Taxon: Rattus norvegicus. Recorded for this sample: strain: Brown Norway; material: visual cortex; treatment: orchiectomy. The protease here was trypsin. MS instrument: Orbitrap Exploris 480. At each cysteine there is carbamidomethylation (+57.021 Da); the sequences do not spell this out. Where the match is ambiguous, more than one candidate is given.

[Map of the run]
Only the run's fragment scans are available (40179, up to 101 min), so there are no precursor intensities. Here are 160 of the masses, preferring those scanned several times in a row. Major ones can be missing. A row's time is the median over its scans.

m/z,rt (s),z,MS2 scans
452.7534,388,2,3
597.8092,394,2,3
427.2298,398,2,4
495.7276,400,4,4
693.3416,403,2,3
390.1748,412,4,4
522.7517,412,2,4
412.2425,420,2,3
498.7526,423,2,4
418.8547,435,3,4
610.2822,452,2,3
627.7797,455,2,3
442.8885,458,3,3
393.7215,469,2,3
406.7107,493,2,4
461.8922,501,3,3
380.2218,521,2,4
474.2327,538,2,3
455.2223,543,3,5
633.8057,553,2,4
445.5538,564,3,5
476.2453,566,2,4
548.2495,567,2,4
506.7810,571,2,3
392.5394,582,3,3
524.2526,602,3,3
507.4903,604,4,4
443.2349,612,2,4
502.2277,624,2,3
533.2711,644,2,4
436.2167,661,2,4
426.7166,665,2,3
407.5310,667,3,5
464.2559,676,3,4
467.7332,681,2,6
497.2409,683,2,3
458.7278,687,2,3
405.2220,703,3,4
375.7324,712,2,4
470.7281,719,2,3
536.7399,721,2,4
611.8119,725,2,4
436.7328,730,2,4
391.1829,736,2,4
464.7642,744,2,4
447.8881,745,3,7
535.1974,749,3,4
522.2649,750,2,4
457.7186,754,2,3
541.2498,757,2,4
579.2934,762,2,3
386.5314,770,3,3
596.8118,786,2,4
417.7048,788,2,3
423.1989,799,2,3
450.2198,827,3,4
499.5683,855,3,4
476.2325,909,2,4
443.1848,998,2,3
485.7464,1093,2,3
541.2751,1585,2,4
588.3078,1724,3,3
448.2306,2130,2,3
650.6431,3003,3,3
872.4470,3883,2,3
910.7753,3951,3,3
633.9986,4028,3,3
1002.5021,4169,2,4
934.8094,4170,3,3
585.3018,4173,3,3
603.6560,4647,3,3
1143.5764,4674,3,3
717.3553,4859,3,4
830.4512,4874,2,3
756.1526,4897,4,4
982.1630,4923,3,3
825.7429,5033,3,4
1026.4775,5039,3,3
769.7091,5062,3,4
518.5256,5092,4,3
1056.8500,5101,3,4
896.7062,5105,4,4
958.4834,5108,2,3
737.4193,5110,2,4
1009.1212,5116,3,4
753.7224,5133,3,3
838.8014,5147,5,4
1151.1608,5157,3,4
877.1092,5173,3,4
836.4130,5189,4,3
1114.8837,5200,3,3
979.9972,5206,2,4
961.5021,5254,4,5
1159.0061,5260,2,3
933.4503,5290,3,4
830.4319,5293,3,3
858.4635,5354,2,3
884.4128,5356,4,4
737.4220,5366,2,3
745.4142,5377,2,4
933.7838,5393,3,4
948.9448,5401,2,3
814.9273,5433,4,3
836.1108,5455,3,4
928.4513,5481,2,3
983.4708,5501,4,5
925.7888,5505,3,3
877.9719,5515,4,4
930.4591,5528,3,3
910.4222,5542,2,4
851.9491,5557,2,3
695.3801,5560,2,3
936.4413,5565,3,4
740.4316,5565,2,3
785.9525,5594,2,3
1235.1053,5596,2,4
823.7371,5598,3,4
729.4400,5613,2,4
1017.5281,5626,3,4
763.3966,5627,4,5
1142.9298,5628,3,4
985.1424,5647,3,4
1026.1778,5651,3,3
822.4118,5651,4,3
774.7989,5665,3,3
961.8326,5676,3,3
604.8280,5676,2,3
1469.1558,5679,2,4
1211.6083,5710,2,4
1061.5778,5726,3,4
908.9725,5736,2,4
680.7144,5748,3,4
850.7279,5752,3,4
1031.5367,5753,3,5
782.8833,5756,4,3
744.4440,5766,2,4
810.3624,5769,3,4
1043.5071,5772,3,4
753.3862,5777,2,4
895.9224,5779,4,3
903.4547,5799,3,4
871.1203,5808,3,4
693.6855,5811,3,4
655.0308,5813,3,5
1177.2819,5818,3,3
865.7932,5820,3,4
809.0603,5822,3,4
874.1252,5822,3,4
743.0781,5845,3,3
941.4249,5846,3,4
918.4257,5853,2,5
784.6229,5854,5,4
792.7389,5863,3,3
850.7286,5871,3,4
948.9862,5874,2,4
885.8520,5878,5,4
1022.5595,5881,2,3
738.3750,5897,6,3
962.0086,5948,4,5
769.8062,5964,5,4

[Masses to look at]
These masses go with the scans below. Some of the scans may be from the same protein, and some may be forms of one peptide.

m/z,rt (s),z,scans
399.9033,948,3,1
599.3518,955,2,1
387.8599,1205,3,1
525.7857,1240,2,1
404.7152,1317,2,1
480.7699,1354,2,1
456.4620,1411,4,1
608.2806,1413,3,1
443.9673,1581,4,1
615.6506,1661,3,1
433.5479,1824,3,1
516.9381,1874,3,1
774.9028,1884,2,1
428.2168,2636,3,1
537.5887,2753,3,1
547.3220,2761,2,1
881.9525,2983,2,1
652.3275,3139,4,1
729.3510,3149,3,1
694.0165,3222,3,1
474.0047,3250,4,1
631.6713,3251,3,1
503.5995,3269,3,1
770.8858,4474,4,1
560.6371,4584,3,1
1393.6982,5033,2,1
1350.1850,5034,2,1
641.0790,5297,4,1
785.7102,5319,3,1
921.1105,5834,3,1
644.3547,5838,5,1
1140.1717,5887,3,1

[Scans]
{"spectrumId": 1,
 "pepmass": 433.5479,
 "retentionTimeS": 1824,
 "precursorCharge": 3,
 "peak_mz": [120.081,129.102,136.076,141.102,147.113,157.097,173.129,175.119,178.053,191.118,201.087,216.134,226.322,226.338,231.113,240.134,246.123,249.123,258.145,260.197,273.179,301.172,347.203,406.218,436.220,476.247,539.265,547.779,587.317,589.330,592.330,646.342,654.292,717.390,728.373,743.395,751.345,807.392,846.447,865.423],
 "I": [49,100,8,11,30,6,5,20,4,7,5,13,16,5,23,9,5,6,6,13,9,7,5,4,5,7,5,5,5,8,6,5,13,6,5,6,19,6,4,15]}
Proposed peptide: EFSKLEEAM(ox)AK
Est. probability: 0.90
Protein: a variant or close relative of Glutathione S-transferase omega-1 (Gsto1, Q9Z339)
Assigned peaks:
120.081	F immonium
129.102	y1-18
147.113	y1
249.123	a2
436.220	y4
587.317	b5-18
743.395	y7-64
807.392	y7

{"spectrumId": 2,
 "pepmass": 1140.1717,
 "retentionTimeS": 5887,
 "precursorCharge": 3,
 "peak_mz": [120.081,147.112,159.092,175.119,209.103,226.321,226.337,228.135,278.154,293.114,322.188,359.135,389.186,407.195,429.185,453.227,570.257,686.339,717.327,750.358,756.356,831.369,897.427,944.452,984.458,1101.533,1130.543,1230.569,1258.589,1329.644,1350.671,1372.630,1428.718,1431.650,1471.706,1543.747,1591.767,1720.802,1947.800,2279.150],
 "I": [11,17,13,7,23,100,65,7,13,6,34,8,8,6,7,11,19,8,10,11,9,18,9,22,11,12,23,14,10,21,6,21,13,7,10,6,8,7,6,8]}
Proposed peptide: AHIMPAEFSSCSLNSDEAVNQWLNFYEMK
Est. probability: 0.99
Protein: Ester hydrolase C11orf54 homolog (Q5U2Q3)
Assigned peaks:
120.081	F immonium
147.112	y1
159.092	W immonium
209.103	b2
228.135	LN internal
278.154	y2
293.114	YE internal
322.188	b3
389.186	y3-18
407.195	y3
429.185	NQW internal
453.227	b4
570.257	y4
717.327	y5
750.358	b7
831.369	y6
897.427	b8
944.452	y7
984.458	b9
1258.589	y9
1372.630	y10
1471.706	y11

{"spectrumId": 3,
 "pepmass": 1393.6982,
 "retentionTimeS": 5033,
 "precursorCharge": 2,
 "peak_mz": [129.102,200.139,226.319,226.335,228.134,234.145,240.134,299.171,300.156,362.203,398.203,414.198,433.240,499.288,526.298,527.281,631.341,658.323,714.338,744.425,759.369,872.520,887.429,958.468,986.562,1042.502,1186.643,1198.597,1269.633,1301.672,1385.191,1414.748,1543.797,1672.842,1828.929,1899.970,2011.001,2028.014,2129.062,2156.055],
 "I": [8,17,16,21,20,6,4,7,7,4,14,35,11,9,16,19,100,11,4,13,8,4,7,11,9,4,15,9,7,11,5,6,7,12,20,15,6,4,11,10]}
Proposed peptide: NIADLMTQAGVEELDAENKIPTAQKS
Est. probability: 0.99
Protein: Heat shock factor-binding protein 1 (Hsbp1, Q8K3X8)
Assigned peaks:
200.139	a2
228.134	b2
234.145	y2
299.171	b3
300.156	IAD internal
362.203	y3
398.203	PTAQ internal
414.198	b4
433.240	y4
499.288	a5
526.298	PTAQK internal
527.281	b5
631.341	y6
658.323	b6
744.425	y7
759.369	b7
872.520	y8
887.429	b8
958.468	b9
986.562	y9
1186.643	y11
1301.672	y12
1385.191	prec-17(2+)
1414.748	y13
1543.797	y14
1672.842	y15
1828.929	y17
1899.970	y18
2011.001	y19-17
2028.014	y19
2129.062	y20
2156.055	b20

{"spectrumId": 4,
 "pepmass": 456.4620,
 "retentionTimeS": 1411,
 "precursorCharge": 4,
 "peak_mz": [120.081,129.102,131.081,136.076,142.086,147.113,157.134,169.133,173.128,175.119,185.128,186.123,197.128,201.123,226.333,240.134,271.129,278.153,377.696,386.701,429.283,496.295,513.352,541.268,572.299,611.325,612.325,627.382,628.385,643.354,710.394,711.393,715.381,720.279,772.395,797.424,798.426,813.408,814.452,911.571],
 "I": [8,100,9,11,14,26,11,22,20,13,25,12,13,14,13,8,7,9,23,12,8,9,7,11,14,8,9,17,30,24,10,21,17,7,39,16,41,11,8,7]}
Proposed peptide: GKDEKYNHIDESEMK
Est. probability: 0.60
Protein: Heat shock protein 105 kDa (Hsph1, Q66HA8), if the peptide is right
Assigned peaks:
129.102	y1-18
136.076	Y immonium
147.113	y1
186.123	b2
278.153	y2
541.268	b5-17
720.279	y6-18

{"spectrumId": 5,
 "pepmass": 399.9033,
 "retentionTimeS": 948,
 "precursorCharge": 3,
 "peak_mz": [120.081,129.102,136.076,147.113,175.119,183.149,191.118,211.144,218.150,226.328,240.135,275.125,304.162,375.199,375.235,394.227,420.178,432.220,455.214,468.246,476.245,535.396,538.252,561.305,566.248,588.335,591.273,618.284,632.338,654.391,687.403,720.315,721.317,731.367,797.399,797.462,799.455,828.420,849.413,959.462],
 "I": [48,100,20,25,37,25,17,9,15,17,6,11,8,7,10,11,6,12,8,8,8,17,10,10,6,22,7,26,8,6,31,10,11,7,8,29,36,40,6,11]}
Proposed peptide: KLKPLGEQER
Est. probability: 0.99
Protein: Thimet oligopeptidase (Thop1, P24155)
Assigned peaks:
175.119	y1
304.162	y2
375.235	b7-17(2+)
394.227	prec-17(3+)
432.220	y3
618.284	y5
731.367	y6
828.420	y7
Likely co-fragmented peptide: AFQKEDTAER/3 at m/z 398.86, with y3 375.199, y4 476.245, y5 591.273, y6 720.315

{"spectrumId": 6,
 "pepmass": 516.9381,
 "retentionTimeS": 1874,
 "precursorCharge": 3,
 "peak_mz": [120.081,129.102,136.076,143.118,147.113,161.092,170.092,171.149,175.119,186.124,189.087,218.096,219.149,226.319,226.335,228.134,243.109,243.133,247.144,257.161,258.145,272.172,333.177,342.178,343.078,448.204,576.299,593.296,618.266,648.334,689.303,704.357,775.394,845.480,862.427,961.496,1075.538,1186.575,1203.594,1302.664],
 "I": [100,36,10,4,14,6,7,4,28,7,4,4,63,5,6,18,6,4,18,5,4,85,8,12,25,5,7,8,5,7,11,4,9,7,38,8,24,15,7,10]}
Proposed peptide: FVVQNVSAQKDGEK
Est. probability: 0.99
Protein: Heat shock protein 105 kDa (Hsph1, Q66HA8)
Assigned peaks:
120.081	F immonium
129.102	y1-18
147.113	y1
219.149	a2
228.134	VQ internal
243.109	QN internal
247.144	b2
257.161	QK internal
258.145	y2-18
333.177	y3
342.178	VQN internal
448.204	y4
576.299	y5
593.296	y11-18(2+)
704.357	y6
775.394	y7
862.427	y8
961.496	y9
1075.538	y10
1186.575	y11-17
1203.594	y11
1302.664	y12

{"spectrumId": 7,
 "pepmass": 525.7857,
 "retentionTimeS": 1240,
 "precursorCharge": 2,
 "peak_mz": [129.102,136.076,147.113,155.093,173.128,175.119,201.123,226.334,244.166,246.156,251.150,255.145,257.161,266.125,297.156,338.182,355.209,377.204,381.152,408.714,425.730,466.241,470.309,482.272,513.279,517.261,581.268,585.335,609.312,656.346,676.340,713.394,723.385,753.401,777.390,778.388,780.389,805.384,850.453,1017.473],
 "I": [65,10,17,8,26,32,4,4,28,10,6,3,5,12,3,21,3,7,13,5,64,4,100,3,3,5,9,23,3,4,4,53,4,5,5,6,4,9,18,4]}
Proposed peptide: SLHQDPVVR
Est. probability: 0.99
Protein: Heat shock protein 105 kDa (Hsph1, Q66HA8)
Assigned peaks:
173.128	a2
175.119	y1
201.123	b2
251.150	LH internal
257.161	y2-17
266.125	HQ internal
338.182	b3
381.152	HQD internal
425.730	y7(2+)
466.241	b4
470.309	y4
482.272	y8(2+)
581.268	b5
585.335	y5
713.394	y6
777.390	b7
850.453	y7
Likely co-fragmented peptide: NRLEYEAR/2 at m/z 525.77, with y2 246.156, b4 513.279, b5 676.340, y6 780.389, b6 805.384

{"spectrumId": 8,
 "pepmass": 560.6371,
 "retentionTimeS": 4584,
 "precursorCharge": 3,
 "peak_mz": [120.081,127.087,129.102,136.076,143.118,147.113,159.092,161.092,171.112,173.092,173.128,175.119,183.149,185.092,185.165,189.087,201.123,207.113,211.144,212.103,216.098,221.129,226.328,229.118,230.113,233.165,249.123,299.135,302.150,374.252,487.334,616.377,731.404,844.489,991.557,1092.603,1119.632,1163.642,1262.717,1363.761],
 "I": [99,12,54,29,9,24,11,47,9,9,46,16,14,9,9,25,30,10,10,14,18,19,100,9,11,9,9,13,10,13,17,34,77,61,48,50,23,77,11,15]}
Proposed peptide: TSQTVATFLDELARK
Est. probability: 0.99
Protein: Thimet oligopeptidase (Thop1, P24155)
Assigned peaks:
120.081	F immonium
129.102	y1-18
143.118	VA-28 internal
147.113	y1
161.092	a2
171.112	VA internal
173.092	AT internal
173.128	TV-28 internal
189.087	b2
201.123	TV internal
212.103	QT-18 internal
216.098	SQ internal
221.129	TF-28 internal
229.118	LD internal
230.113	QT internal
249.123	TF internal
299.135	b3-18
374.252	y3
487.334	y4
616.377	y5
731.404	y6
844.489	y7
991.557	y8
1092.603	y9
1163.642	y10
1262.717	y11
1363.761	y12

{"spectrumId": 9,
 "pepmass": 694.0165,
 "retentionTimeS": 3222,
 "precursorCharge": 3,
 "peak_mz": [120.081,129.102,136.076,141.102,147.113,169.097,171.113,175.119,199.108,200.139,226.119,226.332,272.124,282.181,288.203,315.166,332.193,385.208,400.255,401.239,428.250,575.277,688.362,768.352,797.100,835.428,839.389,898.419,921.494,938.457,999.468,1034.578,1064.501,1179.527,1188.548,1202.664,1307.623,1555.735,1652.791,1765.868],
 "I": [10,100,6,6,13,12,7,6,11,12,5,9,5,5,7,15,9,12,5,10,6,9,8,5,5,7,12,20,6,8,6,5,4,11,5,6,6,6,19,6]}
Proposed peptide: AKDLPTFKDNDFLNEGQK
Est. probability: 0.99
Protein: Phosphatidylinositol 5-phosphate 4-kinase type-2 beta (Pip4k2b, O88377)
Assigned peaks:
120.081	F immonium
129.102	y1-18
147.113	y1
200.139	b2
315.166	b3
332.193	y3
400.255	a4
428.250	b4
575.277	y5
688.362	y6
835.428	y7
1064.501	y9
1179.527	y10
1307.623	y11
1555.735	y13
1652.791	y14
1765.868	y15

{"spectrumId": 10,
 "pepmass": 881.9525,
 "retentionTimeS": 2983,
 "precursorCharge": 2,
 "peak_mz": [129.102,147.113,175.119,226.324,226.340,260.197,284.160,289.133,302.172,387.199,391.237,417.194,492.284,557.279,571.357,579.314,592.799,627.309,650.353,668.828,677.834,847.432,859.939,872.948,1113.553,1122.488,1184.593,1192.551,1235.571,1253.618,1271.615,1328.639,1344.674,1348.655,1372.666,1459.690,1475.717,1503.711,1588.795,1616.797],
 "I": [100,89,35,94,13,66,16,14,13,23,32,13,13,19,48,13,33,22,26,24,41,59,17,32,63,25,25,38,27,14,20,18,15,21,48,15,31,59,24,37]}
Proposed peptide: TSILRPGGSEDASTMLK
Est. probability: 0.99
Protein: Thimet oligopeptidase (Thop1, P24155)
Assigned peaks:
129.102	y1-18
147.113	y1
260.197	y2
284.160	b3-18
302.172	b3
391.237	y3
492.284	y4
557.279	b11(2+)
571.357	b5
579.314	y5
592.799	b12(2+)
627.309	b13-18(2+)
650.353	y6
677.834	b14-18(2+)
872.948	prec-18(2+)
1113.553	b11
1184.593	b12
1192.551	y12
1253.618	b13-18
1271.615	b13
1344.674	a14
1348.655	y13
1372.666	b14
1475.717	a15
1503.711	b15
1588.795	a16
1616.797	b16
Likely co-fragmented peptide: CKQLICDPSYIPDR/2 at m/z 882.92, with y1 175.119, b2 289.133, y3 387.199, b3 417.194, y7 847.432, y9 1122.488, y10 1235.571

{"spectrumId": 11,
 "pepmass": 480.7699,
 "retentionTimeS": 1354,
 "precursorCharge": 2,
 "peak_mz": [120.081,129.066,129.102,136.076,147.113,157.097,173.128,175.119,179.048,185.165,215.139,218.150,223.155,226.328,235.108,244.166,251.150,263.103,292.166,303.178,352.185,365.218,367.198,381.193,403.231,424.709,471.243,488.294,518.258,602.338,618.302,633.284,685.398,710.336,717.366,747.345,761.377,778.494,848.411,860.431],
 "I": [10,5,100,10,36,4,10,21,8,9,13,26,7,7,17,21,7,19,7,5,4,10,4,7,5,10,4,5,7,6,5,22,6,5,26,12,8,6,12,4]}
Proposed peptide: QFLGRDPK
Est. probability: 0.90
Protein: Thimet oligopeptidase (Thop1, P24155)
Assigned peaks:
120.081	F immonium
129.102	y1-18
147.113	y1
244.166	y2
602.338	b5
685.398	y6
717.366	b6

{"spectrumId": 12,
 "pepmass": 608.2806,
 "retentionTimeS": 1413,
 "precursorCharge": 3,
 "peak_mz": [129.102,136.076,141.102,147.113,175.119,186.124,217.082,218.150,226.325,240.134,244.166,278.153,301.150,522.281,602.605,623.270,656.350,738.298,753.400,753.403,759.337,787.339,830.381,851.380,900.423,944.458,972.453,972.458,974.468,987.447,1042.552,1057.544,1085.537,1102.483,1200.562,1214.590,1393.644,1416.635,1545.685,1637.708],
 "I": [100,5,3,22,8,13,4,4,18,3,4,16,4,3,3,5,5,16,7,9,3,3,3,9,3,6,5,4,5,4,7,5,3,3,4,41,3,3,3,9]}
Proposed peptide: GKDEKYNHIDESEMK
Est. probability: 0.99
Protein: Heat shock protein 105 kDa (Hsph1, Q66HA8)
Assigned peaks:
129.102	y1-18
136.076	Y immonium
147.113	y1
186.124	b2
278.153	y2
301.150	b3
602.605	prec-17(3+)
623.270	y5
738.298	y6
851.380	y7
944.458	a8
972.453	b8
1057.544	a9
1085.537	b9
1102.483	y9
1200.562	b10
1393.644	y11
1416.635	b12
1545.685	b13
1637.708	y13

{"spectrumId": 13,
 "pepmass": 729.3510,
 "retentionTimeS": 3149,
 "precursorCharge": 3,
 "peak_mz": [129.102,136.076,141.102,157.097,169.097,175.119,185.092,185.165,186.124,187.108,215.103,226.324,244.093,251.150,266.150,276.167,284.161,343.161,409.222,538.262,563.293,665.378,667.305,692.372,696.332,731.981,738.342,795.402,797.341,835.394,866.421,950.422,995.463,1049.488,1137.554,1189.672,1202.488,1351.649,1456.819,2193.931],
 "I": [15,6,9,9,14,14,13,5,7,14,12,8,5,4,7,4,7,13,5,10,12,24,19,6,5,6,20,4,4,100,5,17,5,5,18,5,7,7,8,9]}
Proposed peptide: VDQVLHTQTDVDPAEEYAR
Est. probability: 0.99
Protein: Thimet oligopeptidase (Thop1, P24155)
Assigned peaks:
136.076	Y immonium
141.102	PA-28 internal
169.097	PA internal
175.119	y1
187.108	a2
215.103	b2
244.093	DQ internal
251.150	LH internal
343.161	b3
409.222	y3
538.262	y4
667.305	y5
692.372	b6
696.332	y18(3+)
738.342	y6
835.394	y7
950.422	y8
1049.488	y9
1137.554	b10
1351.649	b12

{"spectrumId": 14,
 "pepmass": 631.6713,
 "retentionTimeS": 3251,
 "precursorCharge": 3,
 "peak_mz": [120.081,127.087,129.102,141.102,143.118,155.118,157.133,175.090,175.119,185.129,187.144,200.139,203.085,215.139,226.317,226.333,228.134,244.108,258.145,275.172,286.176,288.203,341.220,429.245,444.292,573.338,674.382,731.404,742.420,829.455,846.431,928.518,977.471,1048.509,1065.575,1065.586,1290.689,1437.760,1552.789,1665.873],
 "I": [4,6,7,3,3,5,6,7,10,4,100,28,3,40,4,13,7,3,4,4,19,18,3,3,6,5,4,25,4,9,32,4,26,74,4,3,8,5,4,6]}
Proposed peptide: NILDFPQHVSPNKDIR
Est. probability: 0.99
Protein: Thimet oligopeptidase (Thop1, P24155)
Assigned peaks:
120.081	F immonium
175.119	y1
200.139	a2
228.134	b2
288.203	y2
341.220	b3
742.420	y6
829.455	y7
928.518	y8
1065.575	y9
1290.689	y11
1437.760	y12
1552.789	y13
1665.873	y14

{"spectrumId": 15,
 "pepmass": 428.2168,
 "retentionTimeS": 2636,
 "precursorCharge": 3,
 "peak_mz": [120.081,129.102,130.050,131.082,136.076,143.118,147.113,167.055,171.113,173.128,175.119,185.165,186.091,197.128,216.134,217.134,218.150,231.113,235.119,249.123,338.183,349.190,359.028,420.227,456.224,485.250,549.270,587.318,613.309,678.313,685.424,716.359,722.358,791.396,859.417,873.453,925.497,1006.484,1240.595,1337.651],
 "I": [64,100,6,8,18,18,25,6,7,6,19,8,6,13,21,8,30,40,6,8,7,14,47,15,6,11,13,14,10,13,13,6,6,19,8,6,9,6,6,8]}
Relative to scan 1, the neutral mass is about 15.99 Da lighter. Recurring here: scan 1's y1. Moved by the same mass: scan 1's y4 to 420.227, y7 to 791.396.
Proposed peptide: EFSKLEEAMAK
Est. probability: 0.99
Protein: a variant or close relative of Glutathione S-transferase omega-1 (Gsto1, Q9Z339)
Assigned peaks:
120.081	F immonium
129.102	y1-18
147.113	y1
218.150	y2
249.123	a2
349.190	y3
420.227	y4
549.270	y5
587.318	b5-18
678.313	y6
716.359	b6-18
791.396	y7
Likely co-fragmented peptide: VLSAPPHFHFGQTNR/4 at m/z 427.72, with y1 175.119, y6 722.358, y7 859.417, y8 1006.484, y10 1240.595, y11 1337.651

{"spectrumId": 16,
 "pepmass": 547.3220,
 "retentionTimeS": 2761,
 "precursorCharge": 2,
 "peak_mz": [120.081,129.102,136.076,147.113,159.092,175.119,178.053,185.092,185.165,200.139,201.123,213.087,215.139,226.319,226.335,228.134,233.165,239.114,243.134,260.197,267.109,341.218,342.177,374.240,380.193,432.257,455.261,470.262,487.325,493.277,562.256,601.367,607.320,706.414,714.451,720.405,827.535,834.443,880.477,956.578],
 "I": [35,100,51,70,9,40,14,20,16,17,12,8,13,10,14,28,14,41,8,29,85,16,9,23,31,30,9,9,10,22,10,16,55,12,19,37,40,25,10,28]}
Proposed peptide: HEIININLK
Est. probability: 0.99
Protein: Glutathione S-transferase omega-1 (Gsto1, Q9Z339) (or a close relative)
Assigned peaks:
129.102	y1-18
147.113	y1
200.139	IN-28 internal
215.139	EI-28 internal
228.134	IN internal
239.114	a2
243.134	EI internal
260.197	y2
267.109	b2
341.218	IIN internal
342.177	NIN internal
374.240	y3
380.193	b3
455.261	ININ internal
470.262	EIIN internal
487.325	y4
493.277	b4
601.367	y5
607.320	b5
714.451	y6
720.405	b6
827.535	y7
834.443	b7
956.578	y8

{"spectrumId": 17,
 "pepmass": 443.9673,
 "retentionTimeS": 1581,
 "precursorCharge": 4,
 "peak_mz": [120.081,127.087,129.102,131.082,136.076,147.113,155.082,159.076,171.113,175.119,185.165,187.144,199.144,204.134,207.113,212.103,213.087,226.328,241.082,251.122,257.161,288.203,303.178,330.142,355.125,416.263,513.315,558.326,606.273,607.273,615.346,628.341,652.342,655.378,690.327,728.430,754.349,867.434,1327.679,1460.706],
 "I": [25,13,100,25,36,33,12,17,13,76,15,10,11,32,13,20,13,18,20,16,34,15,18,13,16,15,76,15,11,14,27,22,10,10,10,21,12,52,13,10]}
Proposed peptide: TPNGPNMDKKEDLEGK
Est. probability: 0.90
Protein: Heat shock protein 105 kDa (Hsph1, Q66HA8)
Assigned peaks:
129.102	y1-18
147.113	y1
171.113	a2
204.134	y2
690.327	y6
1460.706	y13

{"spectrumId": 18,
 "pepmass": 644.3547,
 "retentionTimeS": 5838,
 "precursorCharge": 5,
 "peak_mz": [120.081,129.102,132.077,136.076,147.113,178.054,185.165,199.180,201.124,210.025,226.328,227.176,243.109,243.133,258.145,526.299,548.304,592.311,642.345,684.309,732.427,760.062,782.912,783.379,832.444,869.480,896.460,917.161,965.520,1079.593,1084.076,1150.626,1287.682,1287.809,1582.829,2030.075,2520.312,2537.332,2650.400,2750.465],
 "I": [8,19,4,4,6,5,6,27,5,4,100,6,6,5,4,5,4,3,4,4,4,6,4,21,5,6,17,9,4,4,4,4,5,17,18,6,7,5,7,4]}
Proposed peptide: LINQVLELQHTLEDLSARVDAVKEENLK
Est. probability: 0.90
Protein: Short coiled-coil protein (Scoc, Q5RJZ6)
Assigned peaks:
129.102	y1-18
147.113	y1
199.180	a2
227.176	b2
642.345	y11-17(2+)
917.161	y24(3+)
1084.076	y19(2+)
2030.075	y18
2520.312	y22-17
2537.332	y22
2650.400	y23

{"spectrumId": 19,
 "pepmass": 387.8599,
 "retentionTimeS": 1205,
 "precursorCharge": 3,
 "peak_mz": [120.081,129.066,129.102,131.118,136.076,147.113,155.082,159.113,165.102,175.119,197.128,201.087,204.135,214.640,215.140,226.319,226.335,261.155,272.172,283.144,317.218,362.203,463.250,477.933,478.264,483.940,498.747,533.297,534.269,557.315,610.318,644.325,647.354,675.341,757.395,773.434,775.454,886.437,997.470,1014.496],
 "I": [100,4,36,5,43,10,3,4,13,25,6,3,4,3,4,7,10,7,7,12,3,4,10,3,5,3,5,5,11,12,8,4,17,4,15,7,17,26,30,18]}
Proposed peptide: FQEAEERPR
Est. probability: 0.99
Protein: Heat shock protein 105 kDa (Hsph1, Q66HA8)
Assigned peaks:
120.081	F immonium
175.119	y1
201.087	EA internal
214.640	y3(2+)
272.172	y2
498.747	y8-18(2+)
557.315	y4
757.395	y6
886.437	y7
997.470	y8-17
1014.496	y8

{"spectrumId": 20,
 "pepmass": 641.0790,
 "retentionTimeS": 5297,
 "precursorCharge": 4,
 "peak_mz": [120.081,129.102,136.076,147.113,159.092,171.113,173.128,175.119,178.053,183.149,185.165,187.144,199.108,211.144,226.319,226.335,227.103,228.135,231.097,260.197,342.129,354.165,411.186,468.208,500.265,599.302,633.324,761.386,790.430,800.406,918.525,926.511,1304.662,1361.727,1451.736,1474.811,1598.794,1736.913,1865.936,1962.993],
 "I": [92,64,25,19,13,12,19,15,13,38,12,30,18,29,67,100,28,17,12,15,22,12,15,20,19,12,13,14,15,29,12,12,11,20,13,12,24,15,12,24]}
Proposed peptide: EELGGLPEDFLNSLEKTEDGKLK
Est. probability: 0.90
Protein: Thimet oligopeptidase (Thop1, P24155)
Assigned peaks:
120.081	F immonium
129.102	y1-18
147.113	y1
228.135	LGG internal
231.097	a2
260.197	y2
342.129	PED internal
354.165	b3-18
411.186	b4-18
468.208	b5-18
599.302	b6
790.430	y7
918.525	y8
1361.727	y12
1474.811	y13
1736.913	y15
1865.936	y16
1962.993	y17

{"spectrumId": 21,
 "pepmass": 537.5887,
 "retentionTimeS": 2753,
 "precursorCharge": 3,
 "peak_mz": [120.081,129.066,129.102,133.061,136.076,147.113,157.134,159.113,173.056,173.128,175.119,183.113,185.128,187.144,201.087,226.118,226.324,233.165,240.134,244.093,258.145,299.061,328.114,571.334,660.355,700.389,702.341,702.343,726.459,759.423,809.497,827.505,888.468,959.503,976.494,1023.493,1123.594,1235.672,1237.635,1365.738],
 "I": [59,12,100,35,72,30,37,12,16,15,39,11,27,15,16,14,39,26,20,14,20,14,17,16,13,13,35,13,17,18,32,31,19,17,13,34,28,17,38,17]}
Proposed peptide: LFPDDPYEKACQK
Est. probability: 0.60
Protein: Glutathione S-transferase omega-1 (Gsto1, Q9Z339), if the peptide is right
Assigned peaks:
120.081	F immonium
129.102	y1-18
136.076	Y immonium
147.113	y1
233.165	a2
258.145	y2-17
328.114	PDD internal
1023.493	y8

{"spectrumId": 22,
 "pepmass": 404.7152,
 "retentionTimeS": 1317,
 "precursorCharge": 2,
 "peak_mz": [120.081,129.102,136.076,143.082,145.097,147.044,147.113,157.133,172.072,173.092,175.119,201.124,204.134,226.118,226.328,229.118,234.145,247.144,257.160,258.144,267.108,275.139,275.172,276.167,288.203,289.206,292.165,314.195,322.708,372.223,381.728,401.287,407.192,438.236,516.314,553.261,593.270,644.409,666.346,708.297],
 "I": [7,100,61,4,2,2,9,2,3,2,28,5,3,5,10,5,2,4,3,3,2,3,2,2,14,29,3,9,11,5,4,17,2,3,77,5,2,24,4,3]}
Proposed peptide: AAIDYQK
Est. probability: 0.99
Protein: S-adenosylmethionine synthase isoform type-2 (Mat2a, P18298)
Assigned peaks:
129.102	y1-18
136.076	Y immonium
143.082	b2
147.113	y1
257.160	y2-18
258.144	y2-17
275.172	y2
438.236	y3
553.261	y4
666.346	y5

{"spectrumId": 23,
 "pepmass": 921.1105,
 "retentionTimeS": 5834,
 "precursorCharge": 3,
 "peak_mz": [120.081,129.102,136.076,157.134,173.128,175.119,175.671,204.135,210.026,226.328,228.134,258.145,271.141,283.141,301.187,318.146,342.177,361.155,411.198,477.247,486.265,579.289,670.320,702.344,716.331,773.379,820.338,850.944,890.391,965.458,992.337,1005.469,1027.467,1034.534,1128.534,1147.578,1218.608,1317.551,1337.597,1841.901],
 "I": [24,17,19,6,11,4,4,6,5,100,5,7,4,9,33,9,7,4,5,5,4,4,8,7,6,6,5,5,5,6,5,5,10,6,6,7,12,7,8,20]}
Proposed peptide: YSQKYPDFGCALLANLFASEGQPGK
Est. probability: 0.90
Protein: Ester hydrolase C11orf54 homolog (Q5U2Q3)
Assigned peaks:
120.081	F immonium
129.102	y1-18
136.076	Y immonium
204.135	y2
283.141	GQP internal
301.187	y3
361.155	b3-18
486.265	y5
670.320	b5
702.344	y7
773.379	y8
1147.578	y11
1218.608	y12
1317.551	b11
1841.901	b16

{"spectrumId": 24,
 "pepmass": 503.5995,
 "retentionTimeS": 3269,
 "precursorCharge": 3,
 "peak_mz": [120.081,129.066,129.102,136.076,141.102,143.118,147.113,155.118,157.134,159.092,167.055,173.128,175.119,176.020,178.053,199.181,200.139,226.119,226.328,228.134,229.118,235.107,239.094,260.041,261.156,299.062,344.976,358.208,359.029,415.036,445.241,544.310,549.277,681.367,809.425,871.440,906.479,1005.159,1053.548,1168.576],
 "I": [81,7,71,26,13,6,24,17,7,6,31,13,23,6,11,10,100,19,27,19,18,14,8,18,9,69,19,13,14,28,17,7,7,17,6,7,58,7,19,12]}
Compared with scan 14, the neutral mass is about 384.22 Da lighter. Shared peaks include that scan's b2. Moved by the same mass: scan 14's y6 to 358.208 (y3 here), y7 to 445.241 (y4 here), y8 to 544.310 (y5 here), y9 to 681.367 (y6 here), y11 to 906.479 (y8 here).
Proposed peptide: NILDFPQHVSPNK
Est. probability: 0.99
Protein: Thimet oligopeptidase (Thop1, P24155)
Assigned peaks:
120.081	F immonium
129.102	y1-18
147.113	y1
200.139	a2
226.119	PQ internal
228.134	b2
229.118	LD internal
261.156	y2
358.208	y3
445.241	y4
544.310	y5
549.277	PQHVS internal
681.367	y6
809.425	y7
906.479	y8
1053.548	y9
1168.576	y10

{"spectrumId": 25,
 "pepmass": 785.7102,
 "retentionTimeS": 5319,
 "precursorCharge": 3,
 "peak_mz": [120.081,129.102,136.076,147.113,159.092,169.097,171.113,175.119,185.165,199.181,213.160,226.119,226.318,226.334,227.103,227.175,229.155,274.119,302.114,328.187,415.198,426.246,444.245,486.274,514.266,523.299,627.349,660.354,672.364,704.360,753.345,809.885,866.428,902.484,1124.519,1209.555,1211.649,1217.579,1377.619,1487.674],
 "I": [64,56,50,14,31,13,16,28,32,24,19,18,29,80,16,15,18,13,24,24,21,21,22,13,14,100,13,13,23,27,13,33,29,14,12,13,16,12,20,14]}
Proposed peptide: GPFELEAFYSDPQAVPYPEAK
Est. probability: 0.60
Protein: Heat shock protein 105 kDa (Hsph1, Q66HA8), if the peptide is right
Assigned peaks:
120.081	F immonium
129.102	y1-18
136.076	Y immonium
147.113	y1
444.245	y4
704.360	y6

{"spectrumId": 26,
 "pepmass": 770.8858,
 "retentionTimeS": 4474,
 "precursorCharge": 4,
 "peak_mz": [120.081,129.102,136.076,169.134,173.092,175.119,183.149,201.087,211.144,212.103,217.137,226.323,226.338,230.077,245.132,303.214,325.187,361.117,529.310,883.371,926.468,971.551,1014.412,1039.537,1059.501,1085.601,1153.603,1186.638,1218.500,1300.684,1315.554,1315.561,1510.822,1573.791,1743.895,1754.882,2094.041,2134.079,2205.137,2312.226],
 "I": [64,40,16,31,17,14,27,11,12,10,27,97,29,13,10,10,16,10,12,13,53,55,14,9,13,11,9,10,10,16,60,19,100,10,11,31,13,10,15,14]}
Proposed peptide: LMNDMTAVALNYGIYKQDLPNADEKPR
Est. probability: 0.90
Protein: Heat shock protein 105 kDa (Hsph1, Q66HA8)
Assigned peaks:
136.076	Y immonium
175.119	y1
217.137	a2
245.132	b2
529.310	y4
926.468	y8
1039.537	y9
1573.791	y13
1743.895	y15
2134.079	y18
2205.137	y19

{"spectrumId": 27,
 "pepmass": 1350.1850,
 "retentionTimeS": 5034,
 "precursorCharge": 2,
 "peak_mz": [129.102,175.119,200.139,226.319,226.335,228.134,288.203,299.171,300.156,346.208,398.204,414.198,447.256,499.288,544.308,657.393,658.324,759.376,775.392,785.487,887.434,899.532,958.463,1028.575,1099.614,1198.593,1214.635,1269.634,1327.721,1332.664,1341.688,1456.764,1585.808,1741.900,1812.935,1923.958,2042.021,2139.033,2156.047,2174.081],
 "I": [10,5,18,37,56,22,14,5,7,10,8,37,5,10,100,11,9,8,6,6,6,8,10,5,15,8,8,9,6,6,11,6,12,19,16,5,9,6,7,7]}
Against scan 3, this peptide measures about 87.03 Da lighter. The peaks in common include scan 3's b2, b3, b4, b6, b7, b8, b9 and b20. Shifted by that mass: that scan's y4 to 346.208 (y3 here), y6 to 544.308 (y5 here), y7 to 657.393 (y6 here), y8 to 785.487 (y7 here), y9 to 899.532 (y8 here).
Proposed peptide: NIADLMTQAGVEELDAENKIPTAQK
Est. probability: 0.99
Protein: Heat shock factor-binding protein 1 (Hsbp1, Q8K3X8)
Assigned peaks:
129.102	y1-18
200.139	a2
228.134	b2
299.171	b3
300.156	IAD internal
346.208	y3
398.204	PTAQ internal
414.198	b4
447.256	y4
544.308	y5
657.393	y6
658.324	b6
759.376	b7
785.487	y7
887.434	b8
899.532	y8
958.463	b9
1028.575	y9
1099.614	y10
1214.635	y11
1327.721	y12
1456.764	y13
1585.808	y14
1741.900	y16
1812.935	y17
1923.958	y18-17
2139.033	b20-17
2156.047	b20

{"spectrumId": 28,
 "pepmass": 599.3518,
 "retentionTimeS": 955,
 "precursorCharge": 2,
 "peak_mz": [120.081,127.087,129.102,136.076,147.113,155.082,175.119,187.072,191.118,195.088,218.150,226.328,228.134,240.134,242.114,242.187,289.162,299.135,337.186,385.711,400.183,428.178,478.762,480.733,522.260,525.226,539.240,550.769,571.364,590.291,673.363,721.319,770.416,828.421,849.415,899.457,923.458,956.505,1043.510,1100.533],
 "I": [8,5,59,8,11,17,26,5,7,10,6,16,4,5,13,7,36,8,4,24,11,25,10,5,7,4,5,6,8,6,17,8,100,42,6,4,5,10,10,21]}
Proposed peptide: KLKPLGEQER
Est. probability: 0.90
Protein: Thimet oligopeptidase (Thop1, P24155)
Assigned peaks:
175.119	y1
242.187	b2
478.762	y8(2+)
828.421	y7

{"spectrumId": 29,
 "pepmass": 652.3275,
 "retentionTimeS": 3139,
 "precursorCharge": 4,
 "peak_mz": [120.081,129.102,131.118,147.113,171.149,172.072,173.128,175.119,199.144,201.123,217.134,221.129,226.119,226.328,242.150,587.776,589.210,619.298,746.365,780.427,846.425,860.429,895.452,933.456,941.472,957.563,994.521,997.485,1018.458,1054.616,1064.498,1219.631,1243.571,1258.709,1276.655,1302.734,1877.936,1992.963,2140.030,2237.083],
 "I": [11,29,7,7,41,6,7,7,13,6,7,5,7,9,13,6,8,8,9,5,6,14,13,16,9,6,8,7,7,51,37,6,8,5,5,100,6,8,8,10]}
Proposed peptide: VVGNPFDSRTEQGPQVDETQFKK
Est. probability: 0.99
Protein: Aldehyde dehydrogenase, mitochondrial (Aldh2, P11884)
Assigned peaks:
120.081	F immonium
129.102	y1-18
147.113	y1
171.149	a2
199.144	b2
746.365	y19(3+)
780.427	y6
895.452	y7
994.521	y8
1219.631	y10
1276.655	y11
1877.936	y16
1992.963	y17
2140.030	y18
2237.083	y19
Likely co-fragmented peptide: IQMSNLMNQAR/2 at m/z 653.32, with y1 175.119, b2 242.150, y5 619.298, y7 846.425, y8 933.456, y9 1064.498

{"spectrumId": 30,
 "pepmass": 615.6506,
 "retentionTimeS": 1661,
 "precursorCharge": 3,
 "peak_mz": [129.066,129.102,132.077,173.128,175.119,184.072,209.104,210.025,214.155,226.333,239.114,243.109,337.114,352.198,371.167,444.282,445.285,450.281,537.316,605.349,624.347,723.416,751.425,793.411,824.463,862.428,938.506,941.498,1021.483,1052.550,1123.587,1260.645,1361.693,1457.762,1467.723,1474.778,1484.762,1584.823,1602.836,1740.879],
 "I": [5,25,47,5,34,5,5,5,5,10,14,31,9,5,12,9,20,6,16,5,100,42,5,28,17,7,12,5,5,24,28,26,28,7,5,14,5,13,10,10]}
Proposed peptide: NQQITHANNTVSSFKR
Est. probability: 0.99
Protein: Heat shock protein 105 kDa (Hsph1, Q66HA8)
Assigned peaks:
175.119	y1
209.104	HA internal
239.114	TH internal
243.109	b2
352.198	ITH internal
371.167	b3
450.281	y3
537.316	y4
624.347	y5
723.416	y6
793.411	y14-17(2+)
824.463	y7
938.506	y8
1021.483	b9
1052.550	y9
1123.587	y10
1260.645	y11
1361.693	y12
1457.762	y13-17
1474.778	y13
1584.823	y14-18
1602.836	y14

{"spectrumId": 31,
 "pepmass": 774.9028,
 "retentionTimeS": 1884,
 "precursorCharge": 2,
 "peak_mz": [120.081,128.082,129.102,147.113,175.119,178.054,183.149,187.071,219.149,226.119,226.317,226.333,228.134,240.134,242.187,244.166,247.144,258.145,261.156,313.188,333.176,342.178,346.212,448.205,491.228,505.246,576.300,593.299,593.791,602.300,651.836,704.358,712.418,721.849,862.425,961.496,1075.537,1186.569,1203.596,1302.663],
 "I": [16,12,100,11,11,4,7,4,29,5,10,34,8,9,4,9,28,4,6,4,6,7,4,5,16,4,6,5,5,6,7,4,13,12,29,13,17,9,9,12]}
The same neutral mass as scan 6, in a different charge state and at about the same time. Shared peaks include that scan's y4, y5, y6, y8, y9, y10, y11 and y12.
Proposed peptide: FVVQNVSAQKDGEK
Est. probability: 0.99
Protein: Heat shock protein 105 kDa (Hsph1, Q66HA8)
Assigned peaks:
120.081	F immonium
129.102	y1-18
147.113	y1
187.071	GE internal
219.149	a2
228.134	VQ internal
247.144	b2
258.145	y2-18
333.176	y3
342.178	VQN internal
346.212	b3
448.205	y4
576.300	y5
593.299	y11-18(2+)
593.791	y11-17(2+)
602.300	y11(2+)
651.836	y12(2+)
704.358	y6
862.425	y8
961.496	y9
1075.537	y10
1186.569	y11-17
1203.596	y11
1302.663	y12

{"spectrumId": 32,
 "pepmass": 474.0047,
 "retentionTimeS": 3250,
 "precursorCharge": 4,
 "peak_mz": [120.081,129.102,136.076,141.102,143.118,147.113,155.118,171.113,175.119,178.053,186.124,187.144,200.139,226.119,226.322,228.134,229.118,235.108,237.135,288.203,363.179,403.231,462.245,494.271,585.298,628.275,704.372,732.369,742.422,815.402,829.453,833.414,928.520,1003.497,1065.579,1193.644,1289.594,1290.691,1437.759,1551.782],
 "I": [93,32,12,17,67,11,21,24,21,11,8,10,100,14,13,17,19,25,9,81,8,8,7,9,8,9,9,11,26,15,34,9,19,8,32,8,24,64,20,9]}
The same neutral mass as scan 14, at another charge and at about the same time. Shared peaks include scan 14's y1, y2, y6, y7, y8, y9, y11 and y12.
Proposed peptide: NILDFPQHVSPNKDIR
Est. probability: 0.99
Protein: Thimet oligopeptidase (Thop1, P24155)
Assigned peaks:
120.081	F immonium
175.119	y1
200.139	a2
226.119	PQ internal
228.134	b2
229.118	LD internal
237.135	HV internal
288.203	y2
363.179	PQH internal
403.231	y3
462.245	PQHV internal
585.298	b5-18
742.422	y6
829.453	y7
928.520	y8
1065.579	y9
1193.644	y10
1290.691	y11
1437.759	y12

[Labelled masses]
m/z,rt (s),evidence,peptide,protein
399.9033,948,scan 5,KLKPLGEQER,Thop1
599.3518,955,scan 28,KLKPLGEQER,Thop1
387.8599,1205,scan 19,FQEAEERPR,Hsph1
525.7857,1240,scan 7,SLHQDPVVR,Hsph1
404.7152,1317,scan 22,AAIDYQK,Mat2a
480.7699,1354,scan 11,QFLGRDPK,Thop1
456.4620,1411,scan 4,GKDEKYNHIDESEMK (uncertain),"Hsph1, if the peptide is right"
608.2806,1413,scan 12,GKDEKYNHIDESEMK,Hsph1
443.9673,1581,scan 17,TPNGPNMDKKEDLEGK,Hsph1
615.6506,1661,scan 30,NQQITHANNTVSSFKR,Hsph1
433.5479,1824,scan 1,EFSKLEEAM(ox)AK,a variant or close relative of Gsto1
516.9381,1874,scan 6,FVVQNVSAQKDGEK,Hsph1
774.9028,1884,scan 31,FVVQNVSAQKDGEK,Hsph1
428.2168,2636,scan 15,EFSKLEEAMAK,a variant or close relative of Gsto1
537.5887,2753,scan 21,LFPDDPYEKACQK (uncertain),"Gsto1, if the peptide is right"
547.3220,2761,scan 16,HEIININLK,Gsto1 (or a close relative)
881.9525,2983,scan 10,TSILRPGGSEDASTMLK,Thop1
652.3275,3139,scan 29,VVGNPFDSRTEQGPQVDETQFKK,Aldh2
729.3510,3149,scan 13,VDQVLHTQTDVDPAEEYAR,Thop1
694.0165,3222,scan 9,AKDLPTFKDNDFLNEGQK,Pip4k2b
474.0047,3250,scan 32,NILDFPQHVSPNKDIR,Thop1
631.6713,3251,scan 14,NILDFPQHVSPNKDIR,Thop1
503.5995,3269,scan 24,NILDFPQHVSPNK,Thop1
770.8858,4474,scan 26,LMNDMTAVALNYGIYKQDLPNADEKPR,Hsph1
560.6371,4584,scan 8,TSQTVATFLDELARK,Thop1
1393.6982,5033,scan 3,NIADLMTQAGVEELDAENKIPTAQKS,Hsbp1
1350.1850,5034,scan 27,NIADLMTQAGVEELDAENKIPTAQK,Hsbp1
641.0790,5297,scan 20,EELGGLPEDFLNSLEKTEDGKLK,Thop1
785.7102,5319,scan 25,GPFELEAFYSDPQAVPYPEAK (uncertain),"Hsph1, if the peptide is right"
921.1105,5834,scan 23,YSQKYPDFGCALLANLFASEGQPGK,Ester hydrolase C11orf54 homolog (Q5U2Q3)
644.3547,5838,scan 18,LINQVLELQHTLEDLSARVDAVKEENLK,Scoc
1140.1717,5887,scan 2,AHIMPAEFSSCSLNSDEAVNQWLNFYEMK,Ester hydrolase C11orf54 homolog (Q5U2Q3)

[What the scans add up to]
- Scans 1, 15 and 16: 2 peptides of Glutathione S-transferase omega-1 (Gsto1, Q9Z339) or of its close relatives. Scan 21 may belong here too.
- Scans 2 and 23: 2 peptides of Ester hydrolase C11orf54 homolog (Q5U2Q3). These scans cover residues 145-169 and 216-244 of its 315 residues.
- Scans 3 and 27: 2 peptides of Heat shock factor-binding protein 1 (Hsbp1, Q8K3X8). These scans cover residues 51-76 of its 76 residues.
- Scans 5, 8, 10, 11, 13, 14, 20, 24, 28 and 32: 8 peptides of Thimet oligopeptidase (Thop1, P24155). These scans cover residues 80-95, 194-216, 287-310, 560-578 and 643-667 of its 687 residues.
- Scans 6, 7, 12, 17, 19, 26, 30 and 31: 7 peptides of Heat shock protein 105 kDa (Hsph1, Q66HA8). These scans cover residues 54-69, 170-196, 462-475, 707-715, 736-750, 774-782 and 816-831 of its 858 residues. Scans 4 and 25 may belong here too.